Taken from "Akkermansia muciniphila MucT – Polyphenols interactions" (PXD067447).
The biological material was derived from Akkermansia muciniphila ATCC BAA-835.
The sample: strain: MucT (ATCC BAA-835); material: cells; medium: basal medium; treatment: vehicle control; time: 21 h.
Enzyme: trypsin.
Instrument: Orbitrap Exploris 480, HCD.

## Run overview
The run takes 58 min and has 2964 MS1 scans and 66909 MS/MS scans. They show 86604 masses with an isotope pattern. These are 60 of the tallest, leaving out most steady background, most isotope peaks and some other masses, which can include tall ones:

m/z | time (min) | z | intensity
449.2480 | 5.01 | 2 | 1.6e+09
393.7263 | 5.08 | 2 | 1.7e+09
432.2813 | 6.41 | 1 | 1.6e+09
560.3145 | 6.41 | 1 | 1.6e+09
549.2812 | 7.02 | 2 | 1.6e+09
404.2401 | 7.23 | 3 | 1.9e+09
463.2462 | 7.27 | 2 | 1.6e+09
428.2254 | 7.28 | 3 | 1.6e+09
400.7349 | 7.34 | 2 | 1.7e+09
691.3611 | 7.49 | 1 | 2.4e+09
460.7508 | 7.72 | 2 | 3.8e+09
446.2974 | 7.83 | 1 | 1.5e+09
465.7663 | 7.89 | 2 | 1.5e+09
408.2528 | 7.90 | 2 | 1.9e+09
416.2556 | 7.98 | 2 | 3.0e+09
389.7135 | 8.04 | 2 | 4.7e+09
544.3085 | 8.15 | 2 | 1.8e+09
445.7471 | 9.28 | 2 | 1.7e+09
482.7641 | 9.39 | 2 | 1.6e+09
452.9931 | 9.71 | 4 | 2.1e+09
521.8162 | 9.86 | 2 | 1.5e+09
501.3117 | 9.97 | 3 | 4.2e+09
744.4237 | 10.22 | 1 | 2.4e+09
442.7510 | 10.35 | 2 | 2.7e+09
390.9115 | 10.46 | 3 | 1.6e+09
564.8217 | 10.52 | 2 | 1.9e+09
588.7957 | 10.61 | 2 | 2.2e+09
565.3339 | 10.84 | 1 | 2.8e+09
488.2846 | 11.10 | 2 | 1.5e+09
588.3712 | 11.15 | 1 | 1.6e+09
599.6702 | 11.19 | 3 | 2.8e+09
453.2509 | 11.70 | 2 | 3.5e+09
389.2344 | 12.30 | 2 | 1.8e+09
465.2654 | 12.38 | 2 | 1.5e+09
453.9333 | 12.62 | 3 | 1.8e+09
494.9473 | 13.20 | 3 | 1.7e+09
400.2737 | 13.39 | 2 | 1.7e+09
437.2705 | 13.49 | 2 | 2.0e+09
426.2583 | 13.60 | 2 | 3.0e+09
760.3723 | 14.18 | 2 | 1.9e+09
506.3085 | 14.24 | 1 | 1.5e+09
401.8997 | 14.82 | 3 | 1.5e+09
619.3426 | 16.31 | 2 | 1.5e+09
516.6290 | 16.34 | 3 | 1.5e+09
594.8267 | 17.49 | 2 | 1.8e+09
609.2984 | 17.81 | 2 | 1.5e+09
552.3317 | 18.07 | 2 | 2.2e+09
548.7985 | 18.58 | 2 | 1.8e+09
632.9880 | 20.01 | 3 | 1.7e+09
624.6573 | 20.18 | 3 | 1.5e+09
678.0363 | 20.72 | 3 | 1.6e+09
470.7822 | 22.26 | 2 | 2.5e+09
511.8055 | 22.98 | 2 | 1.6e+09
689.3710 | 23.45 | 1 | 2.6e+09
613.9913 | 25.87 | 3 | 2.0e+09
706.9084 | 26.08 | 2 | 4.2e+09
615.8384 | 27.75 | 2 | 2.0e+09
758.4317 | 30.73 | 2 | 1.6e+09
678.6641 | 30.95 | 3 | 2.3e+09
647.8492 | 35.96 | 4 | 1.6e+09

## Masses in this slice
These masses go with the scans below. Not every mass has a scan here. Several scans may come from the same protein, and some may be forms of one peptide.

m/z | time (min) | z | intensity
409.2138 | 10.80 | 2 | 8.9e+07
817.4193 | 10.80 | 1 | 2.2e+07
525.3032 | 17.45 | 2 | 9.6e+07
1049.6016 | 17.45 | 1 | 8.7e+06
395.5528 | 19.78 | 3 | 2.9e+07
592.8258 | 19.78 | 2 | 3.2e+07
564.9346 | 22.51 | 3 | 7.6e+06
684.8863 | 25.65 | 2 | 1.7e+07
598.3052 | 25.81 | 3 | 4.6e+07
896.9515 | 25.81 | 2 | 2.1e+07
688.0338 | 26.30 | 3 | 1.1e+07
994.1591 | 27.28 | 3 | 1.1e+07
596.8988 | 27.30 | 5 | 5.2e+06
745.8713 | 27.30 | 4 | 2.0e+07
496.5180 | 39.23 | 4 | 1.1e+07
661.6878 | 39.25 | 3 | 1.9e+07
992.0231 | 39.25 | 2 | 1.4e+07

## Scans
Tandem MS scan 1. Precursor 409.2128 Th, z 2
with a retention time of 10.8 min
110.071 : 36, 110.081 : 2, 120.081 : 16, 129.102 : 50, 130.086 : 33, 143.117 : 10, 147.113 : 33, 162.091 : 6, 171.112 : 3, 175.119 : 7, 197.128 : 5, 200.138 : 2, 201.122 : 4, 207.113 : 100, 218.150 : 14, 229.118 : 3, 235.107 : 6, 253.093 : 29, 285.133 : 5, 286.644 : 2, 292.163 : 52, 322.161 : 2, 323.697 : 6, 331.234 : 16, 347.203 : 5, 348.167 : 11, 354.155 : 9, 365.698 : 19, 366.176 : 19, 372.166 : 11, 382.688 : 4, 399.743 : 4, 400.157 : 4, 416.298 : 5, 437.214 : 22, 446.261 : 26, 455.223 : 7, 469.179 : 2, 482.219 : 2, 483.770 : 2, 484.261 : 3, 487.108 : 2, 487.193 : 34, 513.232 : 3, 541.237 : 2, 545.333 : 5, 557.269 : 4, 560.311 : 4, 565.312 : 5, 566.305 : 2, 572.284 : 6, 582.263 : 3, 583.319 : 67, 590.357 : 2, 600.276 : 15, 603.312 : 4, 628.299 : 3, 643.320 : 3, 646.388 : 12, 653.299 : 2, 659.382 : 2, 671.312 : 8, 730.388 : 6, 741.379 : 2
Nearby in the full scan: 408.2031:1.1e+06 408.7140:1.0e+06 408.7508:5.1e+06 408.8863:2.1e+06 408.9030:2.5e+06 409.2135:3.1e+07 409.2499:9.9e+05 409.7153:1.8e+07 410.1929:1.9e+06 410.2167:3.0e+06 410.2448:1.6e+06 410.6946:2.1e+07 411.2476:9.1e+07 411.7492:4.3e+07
Peptide call: SFHDLAK
P(correct): 99%
Protein: ADP-L-glycero-D-manno-heptose-6-epimerase (hldD, B2UQ57)
Fragment matches:
* 147.11 = y1
* 218.15 = y2
* 331.23 = y3
* 446.26 = y4
* 583.32 = y5
* 292.16 = y5^2
* 730.39 = y6
* 365.70 = y6^2
* 235.11 = b2
* 372.17 = b3
* 487.19 = b4
* 600.28 = b5
* 671.31 = b6
* 129.10 = y1-H2O
* 130.09 = y1-NH3
* 200.14 = y2-H2O
* 201.12 = y2-NH3
* 565.31 = y5-H2O
* 354.16 = b3-H2O
* 469.18 = b4-H2O
* 582.26 = b5-H2O
* 653.30 = b6-H2O
* 207.11 = a2
* 572.28 = a5
* 643.32 = a6
* 229.12 = internal DL
* 253.09 = internal HD
* 285.13 = internal FH
* 366.18 = internal HDL
* 437.21 = internal HDLA
* 110.07 = H immonium
* 120.08 = F immonium

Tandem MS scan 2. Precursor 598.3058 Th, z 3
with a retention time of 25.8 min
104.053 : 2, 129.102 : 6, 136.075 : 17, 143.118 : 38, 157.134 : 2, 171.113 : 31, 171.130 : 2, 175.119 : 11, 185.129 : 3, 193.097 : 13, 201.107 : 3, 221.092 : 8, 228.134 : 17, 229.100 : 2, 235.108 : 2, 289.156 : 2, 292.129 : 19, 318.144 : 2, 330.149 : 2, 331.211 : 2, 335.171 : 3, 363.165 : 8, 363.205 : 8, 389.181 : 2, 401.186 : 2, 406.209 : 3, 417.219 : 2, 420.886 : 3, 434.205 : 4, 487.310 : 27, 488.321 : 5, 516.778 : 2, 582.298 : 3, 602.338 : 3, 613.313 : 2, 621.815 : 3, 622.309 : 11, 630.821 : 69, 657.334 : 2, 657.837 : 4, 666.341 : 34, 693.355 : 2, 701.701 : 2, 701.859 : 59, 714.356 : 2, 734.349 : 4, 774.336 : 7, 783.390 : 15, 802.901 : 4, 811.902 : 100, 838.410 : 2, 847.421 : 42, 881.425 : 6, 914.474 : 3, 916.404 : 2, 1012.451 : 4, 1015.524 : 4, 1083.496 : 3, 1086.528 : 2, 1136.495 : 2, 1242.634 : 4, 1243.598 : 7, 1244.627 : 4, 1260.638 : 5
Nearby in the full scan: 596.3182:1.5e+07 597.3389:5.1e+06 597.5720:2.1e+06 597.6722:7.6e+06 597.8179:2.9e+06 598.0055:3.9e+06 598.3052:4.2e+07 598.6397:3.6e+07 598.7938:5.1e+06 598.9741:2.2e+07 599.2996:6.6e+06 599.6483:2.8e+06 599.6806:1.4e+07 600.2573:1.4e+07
Peptide call: VAGYAAPMTSLEDGVRR
P(correct): 99%
Protein: ADP-L-glycero-D-manno-heptose-6-epimerase (hldD, B2UQ57)
Fragment matches:
* 175.12 = y1
* 487.31 = y4
* 602.34 = y5
* 516.78 = y9^2
* 582.30 = y10^2
* 1260.64 = y11
* 630.82 = y11^2
* 666.34 = y12^2
* 701.86 = y13^2
* 783.39 = y14^2
* 811.90 = y15^2
* 847.42 = y16^2
* 171.11 = b2
* 228.13 = b3
* 714.36 = y6-NH3
* 914.47 = y8-NH3
* 1015.52 = y9-NH3
* 1242.63 = y11-H2O
* 621.82 = y11-H2O^2
* 622.31 = y11-NH3^2
* 657.33 = y12-H2O^2
* 802.90 = y15-H2O^2
* 838.41 = y16-H2O^2
* 143.12 = a2
* 193.10 = internal GY-CO
* 201.11 = internal PM-CO
* 221.09 = internal GY
* 229.10 = internal PM
* 235.11 = internal YA
* 292.13 = internal AGY
* 330.15 = internal PMT
* 363.17 = internal AGYA
* 401.19 = internal APMT
* 104.05 = M immonium
* 136.08 = Y immonium

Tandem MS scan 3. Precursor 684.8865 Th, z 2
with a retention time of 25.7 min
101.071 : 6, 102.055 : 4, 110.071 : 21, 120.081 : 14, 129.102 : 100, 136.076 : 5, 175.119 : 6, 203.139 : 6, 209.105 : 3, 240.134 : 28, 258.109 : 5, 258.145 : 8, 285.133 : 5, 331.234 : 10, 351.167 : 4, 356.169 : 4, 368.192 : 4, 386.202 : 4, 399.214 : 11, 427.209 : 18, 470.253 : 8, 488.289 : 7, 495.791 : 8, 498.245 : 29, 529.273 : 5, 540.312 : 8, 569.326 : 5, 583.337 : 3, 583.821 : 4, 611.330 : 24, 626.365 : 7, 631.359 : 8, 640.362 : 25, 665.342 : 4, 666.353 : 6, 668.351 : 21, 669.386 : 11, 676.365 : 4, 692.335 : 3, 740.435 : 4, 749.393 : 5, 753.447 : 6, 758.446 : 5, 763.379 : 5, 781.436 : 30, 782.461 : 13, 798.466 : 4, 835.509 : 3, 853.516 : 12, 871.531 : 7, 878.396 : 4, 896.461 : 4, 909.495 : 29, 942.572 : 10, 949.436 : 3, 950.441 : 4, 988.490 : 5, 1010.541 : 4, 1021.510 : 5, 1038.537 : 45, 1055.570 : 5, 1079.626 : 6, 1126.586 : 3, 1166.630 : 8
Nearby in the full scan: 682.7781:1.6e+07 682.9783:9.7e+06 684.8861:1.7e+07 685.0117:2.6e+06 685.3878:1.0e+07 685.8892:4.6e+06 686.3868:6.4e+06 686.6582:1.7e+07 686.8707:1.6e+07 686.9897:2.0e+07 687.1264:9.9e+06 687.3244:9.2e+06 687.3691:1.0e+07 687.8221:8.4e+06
Peptide call: AAFHALGLQEKIA
P(correct): 99%
Protein: ADP-L-glycero-D-manno-heptose-6-epimerase (hldD, B2UQ57)
Fragment matches:
* 203.14 = y2
* 331.23 = y3
* 758.45 = y7
* 871.53 = y8
* 1079.63 = y10
* 540.31 = y10^2
* 427.21 = b4
* 498.25 = b5
* 611.33 = b6
* 668.35 = b7
* 781.44 = b8
* 909.50 = b9
* 1038.54 = b10
* 1166.63 = b11
* 583.82 = b11^2
* 640.36 = b12^2
* 740.44 = y7-H2O
* 853.52 = y8-H2O
* 1021.51 = b10-NH3
* 631.36 = b12-H2O^2
* 399.21 = a4
* 470.25 = a5
* 583.34 = a6
* 1010.54 = a10
* 209.11 = internal HA
* 240.13 = internal EK-H2O
* 258.11 = internal QE
* 258.15 = internal EK
* 285.13 = internal FH
* 356.17 = internal AFH
* 368.19 = internal QEK-H2O
* 386.20 = internal QEK
* 101.07 = Q immonium
* 102.06 = E immonium
* 110.07 = H immonium
* 120.08 = F immonium

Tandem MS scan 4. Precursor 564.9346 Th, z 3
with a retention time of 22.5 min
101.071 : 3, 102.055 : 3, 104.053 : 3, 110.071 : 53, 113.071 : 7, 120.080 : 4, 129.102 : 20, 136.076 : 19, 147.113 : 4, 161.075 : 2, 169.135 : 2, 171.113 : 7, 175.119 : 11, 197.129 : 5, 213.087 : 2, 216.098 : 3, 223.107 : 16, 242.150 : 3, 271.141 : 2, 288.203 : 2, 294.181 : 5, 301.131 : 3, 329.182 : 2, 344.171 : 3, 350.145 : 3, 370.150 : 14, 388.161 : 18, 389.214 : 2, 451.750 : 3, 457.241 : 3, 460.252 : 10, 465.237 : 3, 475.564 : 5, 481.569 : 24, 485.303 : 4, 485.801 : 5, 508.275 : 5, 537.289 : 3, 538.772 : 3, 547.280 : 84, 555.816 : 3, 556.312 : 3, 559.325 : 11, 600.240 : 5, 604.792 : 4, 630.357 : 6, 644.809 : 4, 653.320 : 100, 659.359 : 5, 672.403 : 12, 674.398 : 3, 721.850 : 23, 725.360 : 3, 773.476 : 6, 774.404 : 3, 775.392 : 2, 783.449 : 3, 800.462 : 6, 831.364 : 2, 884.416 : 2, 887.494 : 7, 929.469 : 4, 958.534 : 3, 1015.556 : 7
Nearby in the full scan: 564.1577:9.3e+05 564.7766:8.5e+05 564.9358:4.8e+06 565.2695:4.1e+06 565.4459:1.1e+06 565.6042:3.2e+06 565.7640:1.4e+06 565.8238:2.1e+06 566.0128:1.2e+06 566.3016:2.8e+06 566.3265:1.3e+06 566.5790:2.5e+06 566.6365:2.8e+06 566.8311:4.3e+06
Peptide call: SYHPDYRDGWQLR
P(correct): 99%
Protein: ADP-L-glycero-D-manno-heptose-6-epimerase (hldD, B2UQ57)
Fragment matches:
* 175.12 = y1
* 288.20 = y2
* 659.36 = y5
* 547.28 = y8^2
* 604.79 = y9^2
* 653.32 = y10^2
* 721.85 = y11^2
* 481.57 = y11^3
* 388.16 = b3
* 600.24 = b5
* 538.77 = y8-NH3^2
* 644.81 = y10-NH3^2
* 370.15 = b3-H2O
* 223.11 = a2
* 213.09 = internal PD
* 242.15 = internal QL
* 301.13 = internal YH
* 350.15 = internal HPD
* 101.07 = Q immonium
* 110.07 = H immonium
* 136.08 = Y immonium

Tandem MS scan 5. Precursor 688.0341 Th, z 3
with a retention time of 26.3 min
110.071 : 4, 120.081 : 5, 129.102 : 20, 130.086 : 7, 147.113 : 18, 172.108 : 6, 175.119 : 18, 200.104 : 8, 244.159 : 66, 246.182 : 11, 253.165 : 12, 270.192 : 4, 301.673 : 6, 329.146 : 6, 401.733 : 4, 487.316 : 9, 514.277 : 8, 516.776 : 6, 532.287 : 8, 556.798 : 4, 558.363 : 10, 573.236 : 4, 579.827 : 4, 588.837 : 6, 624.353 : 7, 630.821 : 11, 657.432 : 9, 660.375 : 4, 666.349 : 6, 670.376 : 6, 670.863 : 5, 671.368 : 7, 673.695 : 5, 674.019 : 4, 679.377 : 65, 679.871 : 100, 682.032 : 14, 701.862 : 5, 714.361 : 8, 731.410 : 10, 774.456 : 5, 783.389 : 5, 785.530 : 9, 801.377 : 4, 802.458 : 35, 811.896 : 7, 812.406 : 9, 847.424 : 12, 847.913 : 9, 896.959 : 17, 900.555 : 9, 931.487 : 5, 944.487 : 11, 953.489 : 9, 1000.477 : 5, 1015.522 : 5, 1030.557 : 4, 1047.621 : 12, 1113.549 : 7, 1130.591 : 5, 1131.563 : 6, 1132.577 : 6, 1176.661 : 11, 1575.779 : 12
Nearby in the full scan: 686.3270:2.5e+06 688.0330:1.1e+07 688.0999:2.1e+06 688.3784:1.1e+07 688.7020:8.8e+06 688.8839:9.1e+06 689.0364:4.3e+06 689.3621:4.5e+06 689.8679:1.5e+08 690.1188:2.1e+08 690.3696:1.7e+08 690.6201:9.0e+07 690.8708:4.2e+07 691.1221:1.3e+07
Relative to scan 2, the neutral mass is about 269.18 Da heavier. Shared peaks include scan 2's y1, y4, y9^2, y11^2, y13^2, y14^2, y15^2 and y16^2.
Peptide call: LRVAGYAAPMTSLEDGVRR
P(correct): 99%
Protein: ADP-L-glycero-D-manno-heptose-6-epimerase (hldD, B2UQ57)
Fragment matches:
* 175.12 = y1
* 487.32 = y4
* 244.16 = y4^2
* 301.67 = y5^2
* 931.49 = y8
* 516.78 = y9^2
* 630.82 = y11^2
* 701.86 = y13^2
* 783.39 = y14^2
* 811.90 = y15^2
* 847.42 = y16^2
* 896.96 = y17^2
* 270.19 = b2
* 660.38 = b6
* 731.41 = b7
* 802.46 = b8
* 401.73 = b8^2
* 1030.56 = b10
* 666.35 = b13^2
* 1575.78 = b15
* 944.49 = b18^2
* 714.36 = y6-NH3
* 1015.52 = y9-NH3
* 253.17 = b2-NH3
* 682.03 = parent-H2O^3
Another precursor seems to contribute: QAEFDKVAGALVK [z=2] - y1 147.11, b2 200.10, y2 246.18, b3 329.15, y6 558.36, y7 657.43, y8 785.53, y9 900.56, y10 1047.62, b11 1130.59, y11 1176.66

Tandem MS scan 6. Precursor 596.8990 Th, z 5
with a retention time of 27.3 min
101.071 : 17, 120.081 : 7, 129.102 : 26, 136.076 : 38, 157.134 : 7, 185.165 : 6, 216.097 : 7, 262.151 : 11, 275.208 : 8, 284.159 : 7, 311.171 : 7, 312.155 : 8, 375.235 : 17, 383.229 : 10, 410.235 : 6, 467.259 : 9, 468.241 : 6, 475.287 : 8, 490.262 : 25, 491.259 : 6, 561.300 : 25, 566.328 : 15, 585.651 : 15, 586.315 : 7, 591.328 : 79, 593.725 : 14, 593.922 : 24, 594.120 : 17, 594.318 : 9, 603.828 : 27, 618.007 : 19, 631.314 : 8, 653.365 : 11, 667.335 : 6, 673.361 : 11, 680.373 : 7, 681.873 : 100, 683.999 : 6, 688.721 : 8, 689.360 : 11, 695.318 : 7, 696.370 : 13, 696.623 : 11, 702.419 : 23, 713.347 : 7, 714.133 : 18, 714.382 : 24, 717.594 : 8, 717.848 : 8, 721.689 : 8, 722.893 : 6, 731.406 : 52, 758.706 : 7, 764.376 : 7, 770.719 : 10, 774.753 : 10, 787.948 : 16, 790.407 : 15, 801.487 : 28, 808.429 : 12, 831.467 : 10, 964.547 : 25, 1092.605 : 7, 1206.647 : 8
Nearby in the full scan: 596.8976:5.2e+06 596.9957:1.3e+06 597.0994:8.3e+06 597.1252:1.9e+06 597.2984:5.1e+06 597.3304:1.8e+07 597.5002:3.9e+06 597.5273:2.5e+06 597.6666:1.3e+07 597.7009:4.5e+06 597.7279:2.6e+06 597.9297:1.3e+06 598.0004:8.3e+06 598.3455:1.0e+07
Peptide call: IAYREMPEELRGKYQYYTQADLSR
P(correct): 90%
Protein: ADP-L-glycero-D-manno-heptose-6-epimerase (hldD, B2UQ57)
Fragment matches:
* 262.15 = y2
* 375.24 = y3
* 490.26 = y4
* 561.30 = y5
* 689.36 = y6
* 790.41 = y7
* 764.38 = b6
* 695.32 = y11-H2O^2
* 157.13 = a2
* 101.07 = Q immonium
* 136.08 = Y immonium
Another precursor seems to contribute: QSIVGVNQYVNLAEKK [z=3] - b2 216.10, y2 275.21, y4 475.29, y6 702.42, y7 801.49, y8 964.55, y9 1092.61, y10 1206.65

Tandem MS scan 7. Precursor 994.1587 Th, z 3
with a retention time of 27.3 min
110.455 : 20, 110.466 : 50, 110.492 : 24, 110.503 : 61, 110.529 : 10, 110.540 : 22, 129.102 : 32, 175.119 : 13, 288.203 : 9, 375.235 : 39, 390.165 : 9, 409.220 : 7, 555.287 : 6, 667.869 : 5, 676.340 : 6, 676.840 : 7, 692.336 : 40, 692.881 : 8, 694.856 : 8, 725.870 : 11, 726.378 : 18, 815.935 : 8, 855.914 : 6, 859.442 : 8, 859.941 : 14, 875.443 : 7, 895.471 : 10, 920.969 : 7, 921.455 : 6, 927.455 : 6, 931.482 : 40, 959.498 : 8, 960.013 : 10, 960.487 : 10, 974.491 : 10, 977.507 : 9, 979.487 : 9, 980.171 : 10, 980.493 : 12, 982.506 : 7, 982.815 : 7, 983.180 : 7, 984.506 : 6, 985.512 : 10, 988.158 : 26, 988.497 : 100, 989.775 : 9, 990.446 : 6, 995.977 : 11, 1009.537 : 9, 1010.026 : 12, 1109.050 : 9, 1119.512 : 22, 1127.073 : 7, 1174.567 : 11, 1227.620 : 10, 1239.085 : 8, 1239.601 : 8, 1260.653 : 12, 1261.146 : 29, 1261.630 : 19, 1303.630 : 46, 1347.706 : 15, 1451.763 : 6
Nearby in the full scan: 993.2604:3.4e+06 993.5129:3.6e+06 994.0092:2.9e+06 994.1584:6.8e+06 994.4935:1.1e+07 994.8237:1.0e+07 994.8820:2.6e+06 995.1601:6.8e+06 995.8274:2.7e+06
Peptide call: IAYREMPEELRGKYQYYTQADLSR
P(correct): 90%
Protein: ADP-L-glycero-D-manno-heptose-6-epimerase (hldD, B2UQ57)
Fragment matches:
* 175.12 = y1
* 375.24 = y3
* 931.48 = y15^2
* 1109.05 = y18^2
* 1174.57 = y19^2
* 1239.09 = y20^2
* 1119.51 = b9
* 694.86 = b11^2
* 1303.63 = b21^2
* 859.94 = b14-H2O^2
* 988.16 = parent-H2O^3

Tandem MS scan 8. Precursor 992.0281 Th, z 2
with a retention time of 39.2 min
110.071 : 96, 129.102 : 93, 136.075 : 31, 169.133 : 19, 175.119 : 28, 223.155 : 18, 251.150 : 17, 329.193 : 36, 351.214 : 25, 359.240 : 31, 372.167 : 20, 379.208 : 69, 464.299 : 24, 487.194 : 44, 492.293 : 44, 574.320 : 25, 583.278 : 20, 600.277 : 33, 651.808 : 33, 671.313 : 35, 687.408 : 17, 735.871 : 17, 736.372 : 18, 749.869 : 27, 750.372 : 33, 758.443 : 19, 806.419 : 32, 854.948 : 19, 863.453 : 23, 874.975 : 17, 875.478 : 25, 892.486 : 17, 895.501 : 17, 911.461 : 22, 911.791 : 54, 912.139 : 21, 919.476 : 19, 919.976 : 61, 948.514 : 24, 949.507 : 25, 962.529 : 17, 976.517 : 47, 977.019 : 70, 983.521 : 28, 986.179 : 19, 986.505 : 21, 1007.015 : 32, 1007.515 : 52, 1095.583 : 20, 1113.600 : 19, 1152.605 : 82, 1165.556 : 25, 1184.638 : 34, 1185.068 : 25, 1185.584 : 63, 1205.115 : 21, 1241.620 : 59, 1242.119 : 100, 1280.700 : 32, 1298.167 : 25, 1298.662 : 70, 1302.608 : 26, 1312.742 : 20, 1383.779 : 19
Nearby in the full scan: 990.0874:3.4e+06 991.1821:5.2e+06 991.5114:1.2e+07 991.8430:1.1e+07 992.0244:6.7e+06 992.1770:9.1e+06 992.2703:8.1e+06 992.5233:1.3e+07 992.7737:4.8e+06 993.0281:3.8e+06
Relative to scan 1, the neutral mass is about 1165.63 Da heavier. Shared peaks include that scan's b3, b4, b5 and b6. Shifted by that mass, divided by the ion's charge: that scan's y1 to 1312.74 (y12 here), y2 to 1383.78 (y13 here), y5^2 to 874.98 (y16^2 here), y6^2 to 948.51 (y17^2 here).
Peptide call: SFHDLAKAAFHALGLQEK
P(correct): 99%
Protein: ADP-L-glycero-D-manno-heptose-6-epimerase (hldD, B2UQ57)
Fragment matches:
* 574.32 = y5
* 687.41 = y6
* 758.44 = y7
* 895.50 = y8
* 1113.60 = y10
* 1184.64 = y11
* 1312.74 = y12
* 1383.78 = y13
* 874.98 = y16^2
* 948.51 = y17^2
* 372.17 = b3
* 487.19 = b4
* 600.28 = b5
* 671.31 = b6
* 129.10 = y1-H2O
* 1095.58 = y10-H2O
* 983.52 = parent-NH3^2
* 379.21 = internal HALG
* 110.07 = H immonium
* 875.48 = y16^2+i

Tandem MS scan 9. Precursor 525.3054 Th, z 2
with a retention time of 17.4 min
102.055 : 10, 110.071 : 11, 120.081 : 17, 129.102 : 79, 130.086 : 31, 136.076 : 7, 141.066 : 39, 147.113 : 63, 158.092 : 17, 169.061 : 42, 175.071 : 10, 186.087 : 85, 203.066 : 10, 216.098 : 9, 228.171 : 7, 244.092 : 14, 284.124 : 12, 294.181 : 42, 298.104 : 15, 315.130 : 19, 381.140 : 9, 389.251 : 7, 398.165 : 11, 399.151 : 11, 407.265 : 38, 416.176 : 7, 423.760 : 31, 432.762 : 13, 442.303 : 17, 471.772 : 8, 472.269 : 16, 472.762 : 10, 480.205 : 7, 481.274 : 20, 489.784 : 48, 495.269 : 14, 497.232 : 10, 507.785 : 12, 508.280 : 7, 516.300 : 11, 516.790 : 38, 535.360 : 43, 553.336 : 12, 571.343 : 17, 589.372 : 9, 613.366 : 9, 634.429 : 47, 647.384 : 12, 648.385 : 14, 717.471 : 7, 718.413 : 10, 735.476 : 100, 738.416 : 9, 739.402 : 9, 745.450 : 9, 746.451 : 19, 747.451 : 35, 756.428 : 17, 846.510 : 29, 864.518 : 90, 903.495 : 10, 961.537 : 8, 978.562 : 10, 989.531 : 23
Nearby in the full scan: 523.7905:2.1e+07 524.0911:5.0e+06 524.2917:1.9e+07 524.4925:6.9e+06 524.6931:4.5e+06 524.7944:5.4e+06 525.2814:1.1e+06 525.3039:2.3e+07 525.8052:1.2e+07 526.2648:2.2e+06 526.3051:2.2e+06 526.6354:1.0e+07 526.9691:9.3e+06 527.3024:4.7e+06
Peptide call: ANETVKLFK
P(correct): 99%
Protein: ADP-L-glycero-D-manno-heptose-6-epimerase (hldD, B2UQ57)
Fragment matches:
* 147.11 = y1
* 294.18 = y2
* 407.27 = y3
* 535.36 = y4
* 634.43 = y5
* 735.48 = y6
* 864.52 = y7
* 432.76 = y7^2
* 978.56 = y8
* 489.78 = y8^2
* 186.09 = b2
* 315.13 = b3
* 416.18 = b4
* 756.43 = b7
* 903.50 = b8
* 129.10 = y1-H2O
* 130.09 = y1-NH3
* 717.47 = y6-H2O
* 846.51 = y7-H2O
* 423.76 = y7-H2O^2
* 961.54 = y8-NH3
* 481.27 = y8-NH3^2
* 169.06 = b2-NH3
* 298.10 = b3-NH3
* 398.17 = b4-H2O
* 399.15 = b4-NH3
* 497.23 = b5-H2O
* 738.42 = b7-H2O
* 739.40 = b7-NH3
* 158.09 = a2
* 516.30 = parent-H2O^2
* 516.79 = parent-NH3^2
* 216.10 = internal NE-CO
* 228.17 = internal VK
* 244.09 = internal NE
* 442.30 = internal TVKL
* 102.06 = E immonium
* 120.08 = F immonium

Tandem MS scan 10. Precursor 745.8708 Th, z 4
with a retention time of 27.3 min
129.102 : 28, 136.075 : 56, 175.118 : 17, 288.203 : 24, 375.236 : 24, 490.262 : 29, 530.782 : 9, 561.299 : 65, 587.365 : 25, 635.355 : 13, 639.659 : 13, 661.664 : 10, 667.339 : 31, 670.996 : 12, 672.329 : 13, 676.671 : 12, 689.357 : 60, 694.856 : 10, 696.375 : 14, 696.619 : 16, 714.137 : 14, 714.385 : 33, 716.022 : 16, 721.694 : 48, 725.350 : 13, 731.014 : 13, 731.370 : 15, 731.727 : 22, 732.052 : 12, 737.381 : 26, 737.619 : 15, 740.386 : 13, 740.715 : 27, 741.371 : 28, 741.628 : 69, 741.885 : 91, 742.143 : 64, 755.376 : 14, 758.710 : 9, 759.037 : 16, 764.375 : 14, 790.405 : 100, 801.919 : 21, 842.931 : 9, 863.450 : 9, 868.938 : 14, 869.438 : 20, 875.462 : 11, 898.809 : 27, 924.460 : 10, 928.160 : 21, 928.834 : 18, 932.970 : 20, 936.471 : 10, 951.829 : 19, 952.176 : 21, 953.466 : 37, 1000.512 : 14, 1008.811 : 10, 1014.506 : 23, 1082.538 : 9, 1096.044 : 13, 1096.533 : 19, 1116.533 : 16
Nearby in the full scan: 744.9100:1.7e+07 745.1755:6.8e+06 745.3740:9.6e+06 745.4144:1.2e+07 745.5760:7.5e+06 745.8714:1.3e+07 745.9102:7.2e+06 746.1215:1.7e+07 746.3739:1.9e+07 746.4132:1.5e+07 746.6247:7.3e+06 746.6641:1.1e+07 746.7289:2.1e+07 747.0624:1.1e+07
Same neutral mass as scan 7, at another charge and at about the same time. The peaks in common include scan 7's b11^2, y1 and y3.
Peptide call: IAYREMPEELRGKYQYYTQADLSR
P(correct): 90%
Protein: ADP-L-glycero-D-manno-heptose-6-epimerase (hldD, B2UQ57)
Fragment matches:
* 175.12 = y1
* 375.24 = y3
* 490.26 = y4
* 561.30 = y5
* 689.36 = y6
* 790.41 = y7
* 953.47 = y8
* 1116.53 = y9
* 764.38 = b6
* 694.86 = b11^2
* 868.94 = b14^2
* 932.97 = b15^2
* 1014.51 = b16^2
* 676.67 = b16^3
* 1096.04 = b17^2
* 672.33 = y6-NH3
* 924.46 = b15-NH3^2
* 741.37 = parent-H2O^4
* 136.08 = Y immonium
* 741.63 = parent-H2O^4+i
* 741.89 = parent-H2O^4+2i
* 742.14 = parent-H2O^4+3i
* 869.44 = b14^2+i

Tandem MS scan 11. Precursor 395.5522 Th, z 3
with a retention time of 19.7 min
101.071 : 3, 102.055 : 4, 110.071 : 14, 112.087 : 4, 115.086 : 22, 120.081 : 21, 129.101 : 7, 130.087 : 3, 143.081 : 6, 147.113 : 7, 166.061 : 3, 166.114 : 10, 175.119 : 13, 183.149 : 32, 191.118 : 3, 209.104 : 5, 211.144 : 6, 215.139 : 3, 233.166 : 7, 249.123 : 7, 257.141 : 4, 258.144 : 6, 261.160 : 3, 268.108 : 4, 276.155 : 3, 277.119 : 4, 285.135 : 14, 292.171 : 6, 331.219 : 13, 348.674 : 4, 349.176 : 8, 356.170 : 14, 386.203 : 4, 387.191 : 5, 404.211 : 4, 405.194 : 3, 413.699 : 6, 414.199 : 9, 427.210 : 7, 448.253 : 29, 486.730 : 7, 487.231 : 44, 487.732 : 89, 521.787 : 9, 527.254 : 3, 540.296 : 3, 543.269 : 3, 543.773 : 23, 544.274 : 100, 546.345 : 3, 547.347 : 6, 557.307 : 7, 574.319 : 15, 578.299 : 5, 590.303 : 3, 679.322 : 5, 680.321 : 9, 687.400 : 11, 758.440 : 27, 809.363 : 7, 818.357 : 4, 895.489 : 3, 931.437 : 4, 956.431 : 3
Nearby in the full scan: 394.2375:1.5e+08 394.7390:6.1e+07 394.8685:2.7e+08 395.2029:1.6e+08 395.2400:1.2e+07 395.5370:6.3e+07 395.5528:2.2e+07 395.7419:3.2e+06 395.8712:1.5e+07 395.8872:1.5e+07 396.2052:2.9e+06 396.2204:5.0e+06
Compared with scan 3, this peptide measures about 184.12 Da lighter. The peaks in common include scan 3's b4. Shifted by that mass, divided by the ion's charge: scan 3's y3 to 147.11 (y1 here), y7 to 574.32 (y5 here), y8 to 687.40 (y6 here), y10 to 895.49 (y8 here), y10^2 to 448.25 (y8^2 here).
Peptide call: AAFHALGLQEK
P(correct): 99%
Protein: ADP-L-glycero-D-manno-heptose-6-epimerase (hldD, B2UQ57)
Fragment matches:
* 147.11 = y1
* 276.16 = y2
* 404.21 = y3
* 574.32 = y5
* 687.40 = y6
* 758.44 = y7
* 895.49 = y8
* 448.25 = y8^2
* 521.79 = y9^2
* 557.31 = y10^2
* 143.08 = b2
* 427.21 = b4
* 129.10 = y1-H2O
* 130.09 = y1-NH3
* 258.14 = y2-H2O
* 386.20 = y3-H2O
* 387.19 = y3-NH3
* 115.09 = a2
* 356.17 = internal AFH
* 101.07 = Q immonium
* 102.06 = E immonium
* 110.07 = H immonium
* 120.08 = F immonium

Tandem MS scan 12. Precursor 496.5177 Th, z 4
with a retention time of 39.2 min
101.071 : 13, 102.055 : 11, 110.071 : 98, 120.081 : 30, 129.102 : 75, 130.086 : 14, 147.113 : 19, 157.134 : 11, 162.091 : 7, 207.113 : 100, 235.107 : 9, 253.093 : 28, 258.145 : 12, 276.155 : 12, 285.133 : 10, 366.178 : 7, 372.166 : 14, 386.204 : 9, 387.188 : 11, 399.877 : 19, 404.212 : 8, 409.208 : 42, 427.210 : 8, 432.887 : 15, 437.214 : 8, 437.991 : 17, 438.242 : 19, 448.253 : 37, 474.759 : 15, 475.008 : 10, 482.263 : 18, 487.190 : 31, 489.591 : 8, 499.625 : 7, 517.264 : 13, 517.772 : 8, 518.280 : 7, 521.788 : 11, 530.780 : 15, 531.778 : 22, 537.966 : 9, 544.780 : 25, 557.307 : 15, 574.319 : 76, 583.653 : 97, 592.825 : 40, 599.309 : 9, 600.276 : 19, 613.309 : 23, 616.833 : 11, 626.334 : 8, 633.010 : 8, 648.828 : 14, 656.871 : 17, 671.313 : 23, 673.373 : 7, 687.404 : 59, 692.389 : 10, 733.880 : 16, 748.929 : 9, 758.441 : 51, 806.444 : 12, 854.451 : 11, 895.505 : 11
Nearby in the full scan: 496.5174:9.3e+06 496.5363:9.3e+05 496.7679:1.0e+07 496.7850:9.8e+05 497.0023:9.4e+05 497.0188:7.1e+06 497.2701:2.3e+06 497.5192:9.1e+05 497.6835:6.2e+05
The same neutral mass as scan 8, at another charge and at about the same time. Shared peaks include scan 8's b3, b4, b5, b6, y5, y6, y7 and y8.
Peptide call: SFHDLAKAAFHALGLQEK
P(correct): 99%
Protein: ADP-L-glycero-D-manno-heptose-6-epimerase (hldD, B2UQ57)
Fragment matches:
* 147.11 = y1
* 276.16 = y2
* 404.21 = y3
* 574.32 = y5
* 687.40 = y6
* 758.44 = y7
* 895.51 = y8
* 448.25 = y8^2
* 521.79 = y9^2
* 557.31 = y10^2
* 592.83 = y11^2
* 656.87 = y12^2
* 692.39 = y13^2
* 748.93 = y14^2
* 499.63 = y14^3
* 806.44 = y15^2
* 537.97 = y15^3
* 583.65 = y16^3
* 437.99 = y16^4
* 474.76 = y17^4
* 235.11 = b2
* 372.17 = b3
* 487.19 = b4
* 600.28 = b5
* 671.31 = b6
* 544.78 = b10^2
* 613.31 = b11^2
* 409.21 = b11^3
* 648.83 = b12^2
* 432.89 = b12^3
* 733.88 = b14^2
* 489.59 = b14^3
* 854.45 = b16^2
* 129.10 = y1-H2O
* 130.09 = y1-NH3
* 258.15 = y2-H2O
* 386.20 = y3-H2O
* 387.19 = y3-NH3
* 427.21 = b8-NH3^2
* 207.11 = a2
* 253.09 = internal HD
* 285.13 = internal FH
* 366.18 = internal HDL
* 437.21 = internal HDLA
* 101.07 = Q immonium
* 102.06 = E immonium
* 110.07 = H immonium
* 120.08 = F immonium
* 438.24 = y16^4+i
* 475.01 = y17^4+i

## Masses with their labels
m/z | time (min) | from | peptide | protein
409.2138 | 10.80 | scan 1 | SFHDLAK | hldD
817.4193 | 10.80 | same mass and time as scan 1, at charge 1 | SFHDLAK | hldD
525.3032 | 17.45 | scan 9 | ANETVKLFK | hldD
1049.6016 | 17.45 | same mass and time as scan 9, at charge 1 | ANETVKLFK | hldD
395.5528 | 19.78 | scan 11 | AAFHALGLQEK | hldD
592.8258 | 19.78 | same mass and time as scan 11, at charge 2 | AAFHALGLQEK | hldD
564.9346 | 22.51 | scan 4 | SYHPDYRDGWQLR | hldD
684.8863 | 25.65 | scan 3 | AAFHALGLQEKIA | hldD
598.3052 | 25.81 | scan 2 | VAGYAAPMTSLEDGVRR | hldD
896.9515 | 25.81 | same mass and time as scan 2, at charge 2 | VAGYAAPMTSLEDGVRR | hldD
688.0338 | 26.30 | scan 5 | LRVAGYAAPMTSLEDGVRR | hldD
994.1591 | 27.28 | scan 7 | IAYREMPEELRGKYQYYTQADLSR | hldD
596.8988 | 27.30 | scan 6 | IAYREMPEELRGKYQYYTQADLSR | hldD
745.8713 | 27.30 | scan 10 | IAYREMPEELRGKYQYYTQADLSR | hldD
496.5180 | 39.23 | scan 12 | SFHDLAKAAFHALGLQEK | hldD
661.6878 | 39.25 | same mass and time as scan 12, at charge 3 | SFHDLAKAAFHALGLQEK | hldD
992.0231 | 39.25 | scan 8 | SFHDLAKAAFHALGLQEK | hldD

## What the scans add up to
- Scans 1, 2, 3, 4, 5, 6, 7, 8, 9, 10, 11 and 12: 9 peptides of ADP-L-glycero-D-manno-heptose-6-epimerase (hldD, B2UQ57). These scans cover residues 200-221 and 255-315 of its 328 residues.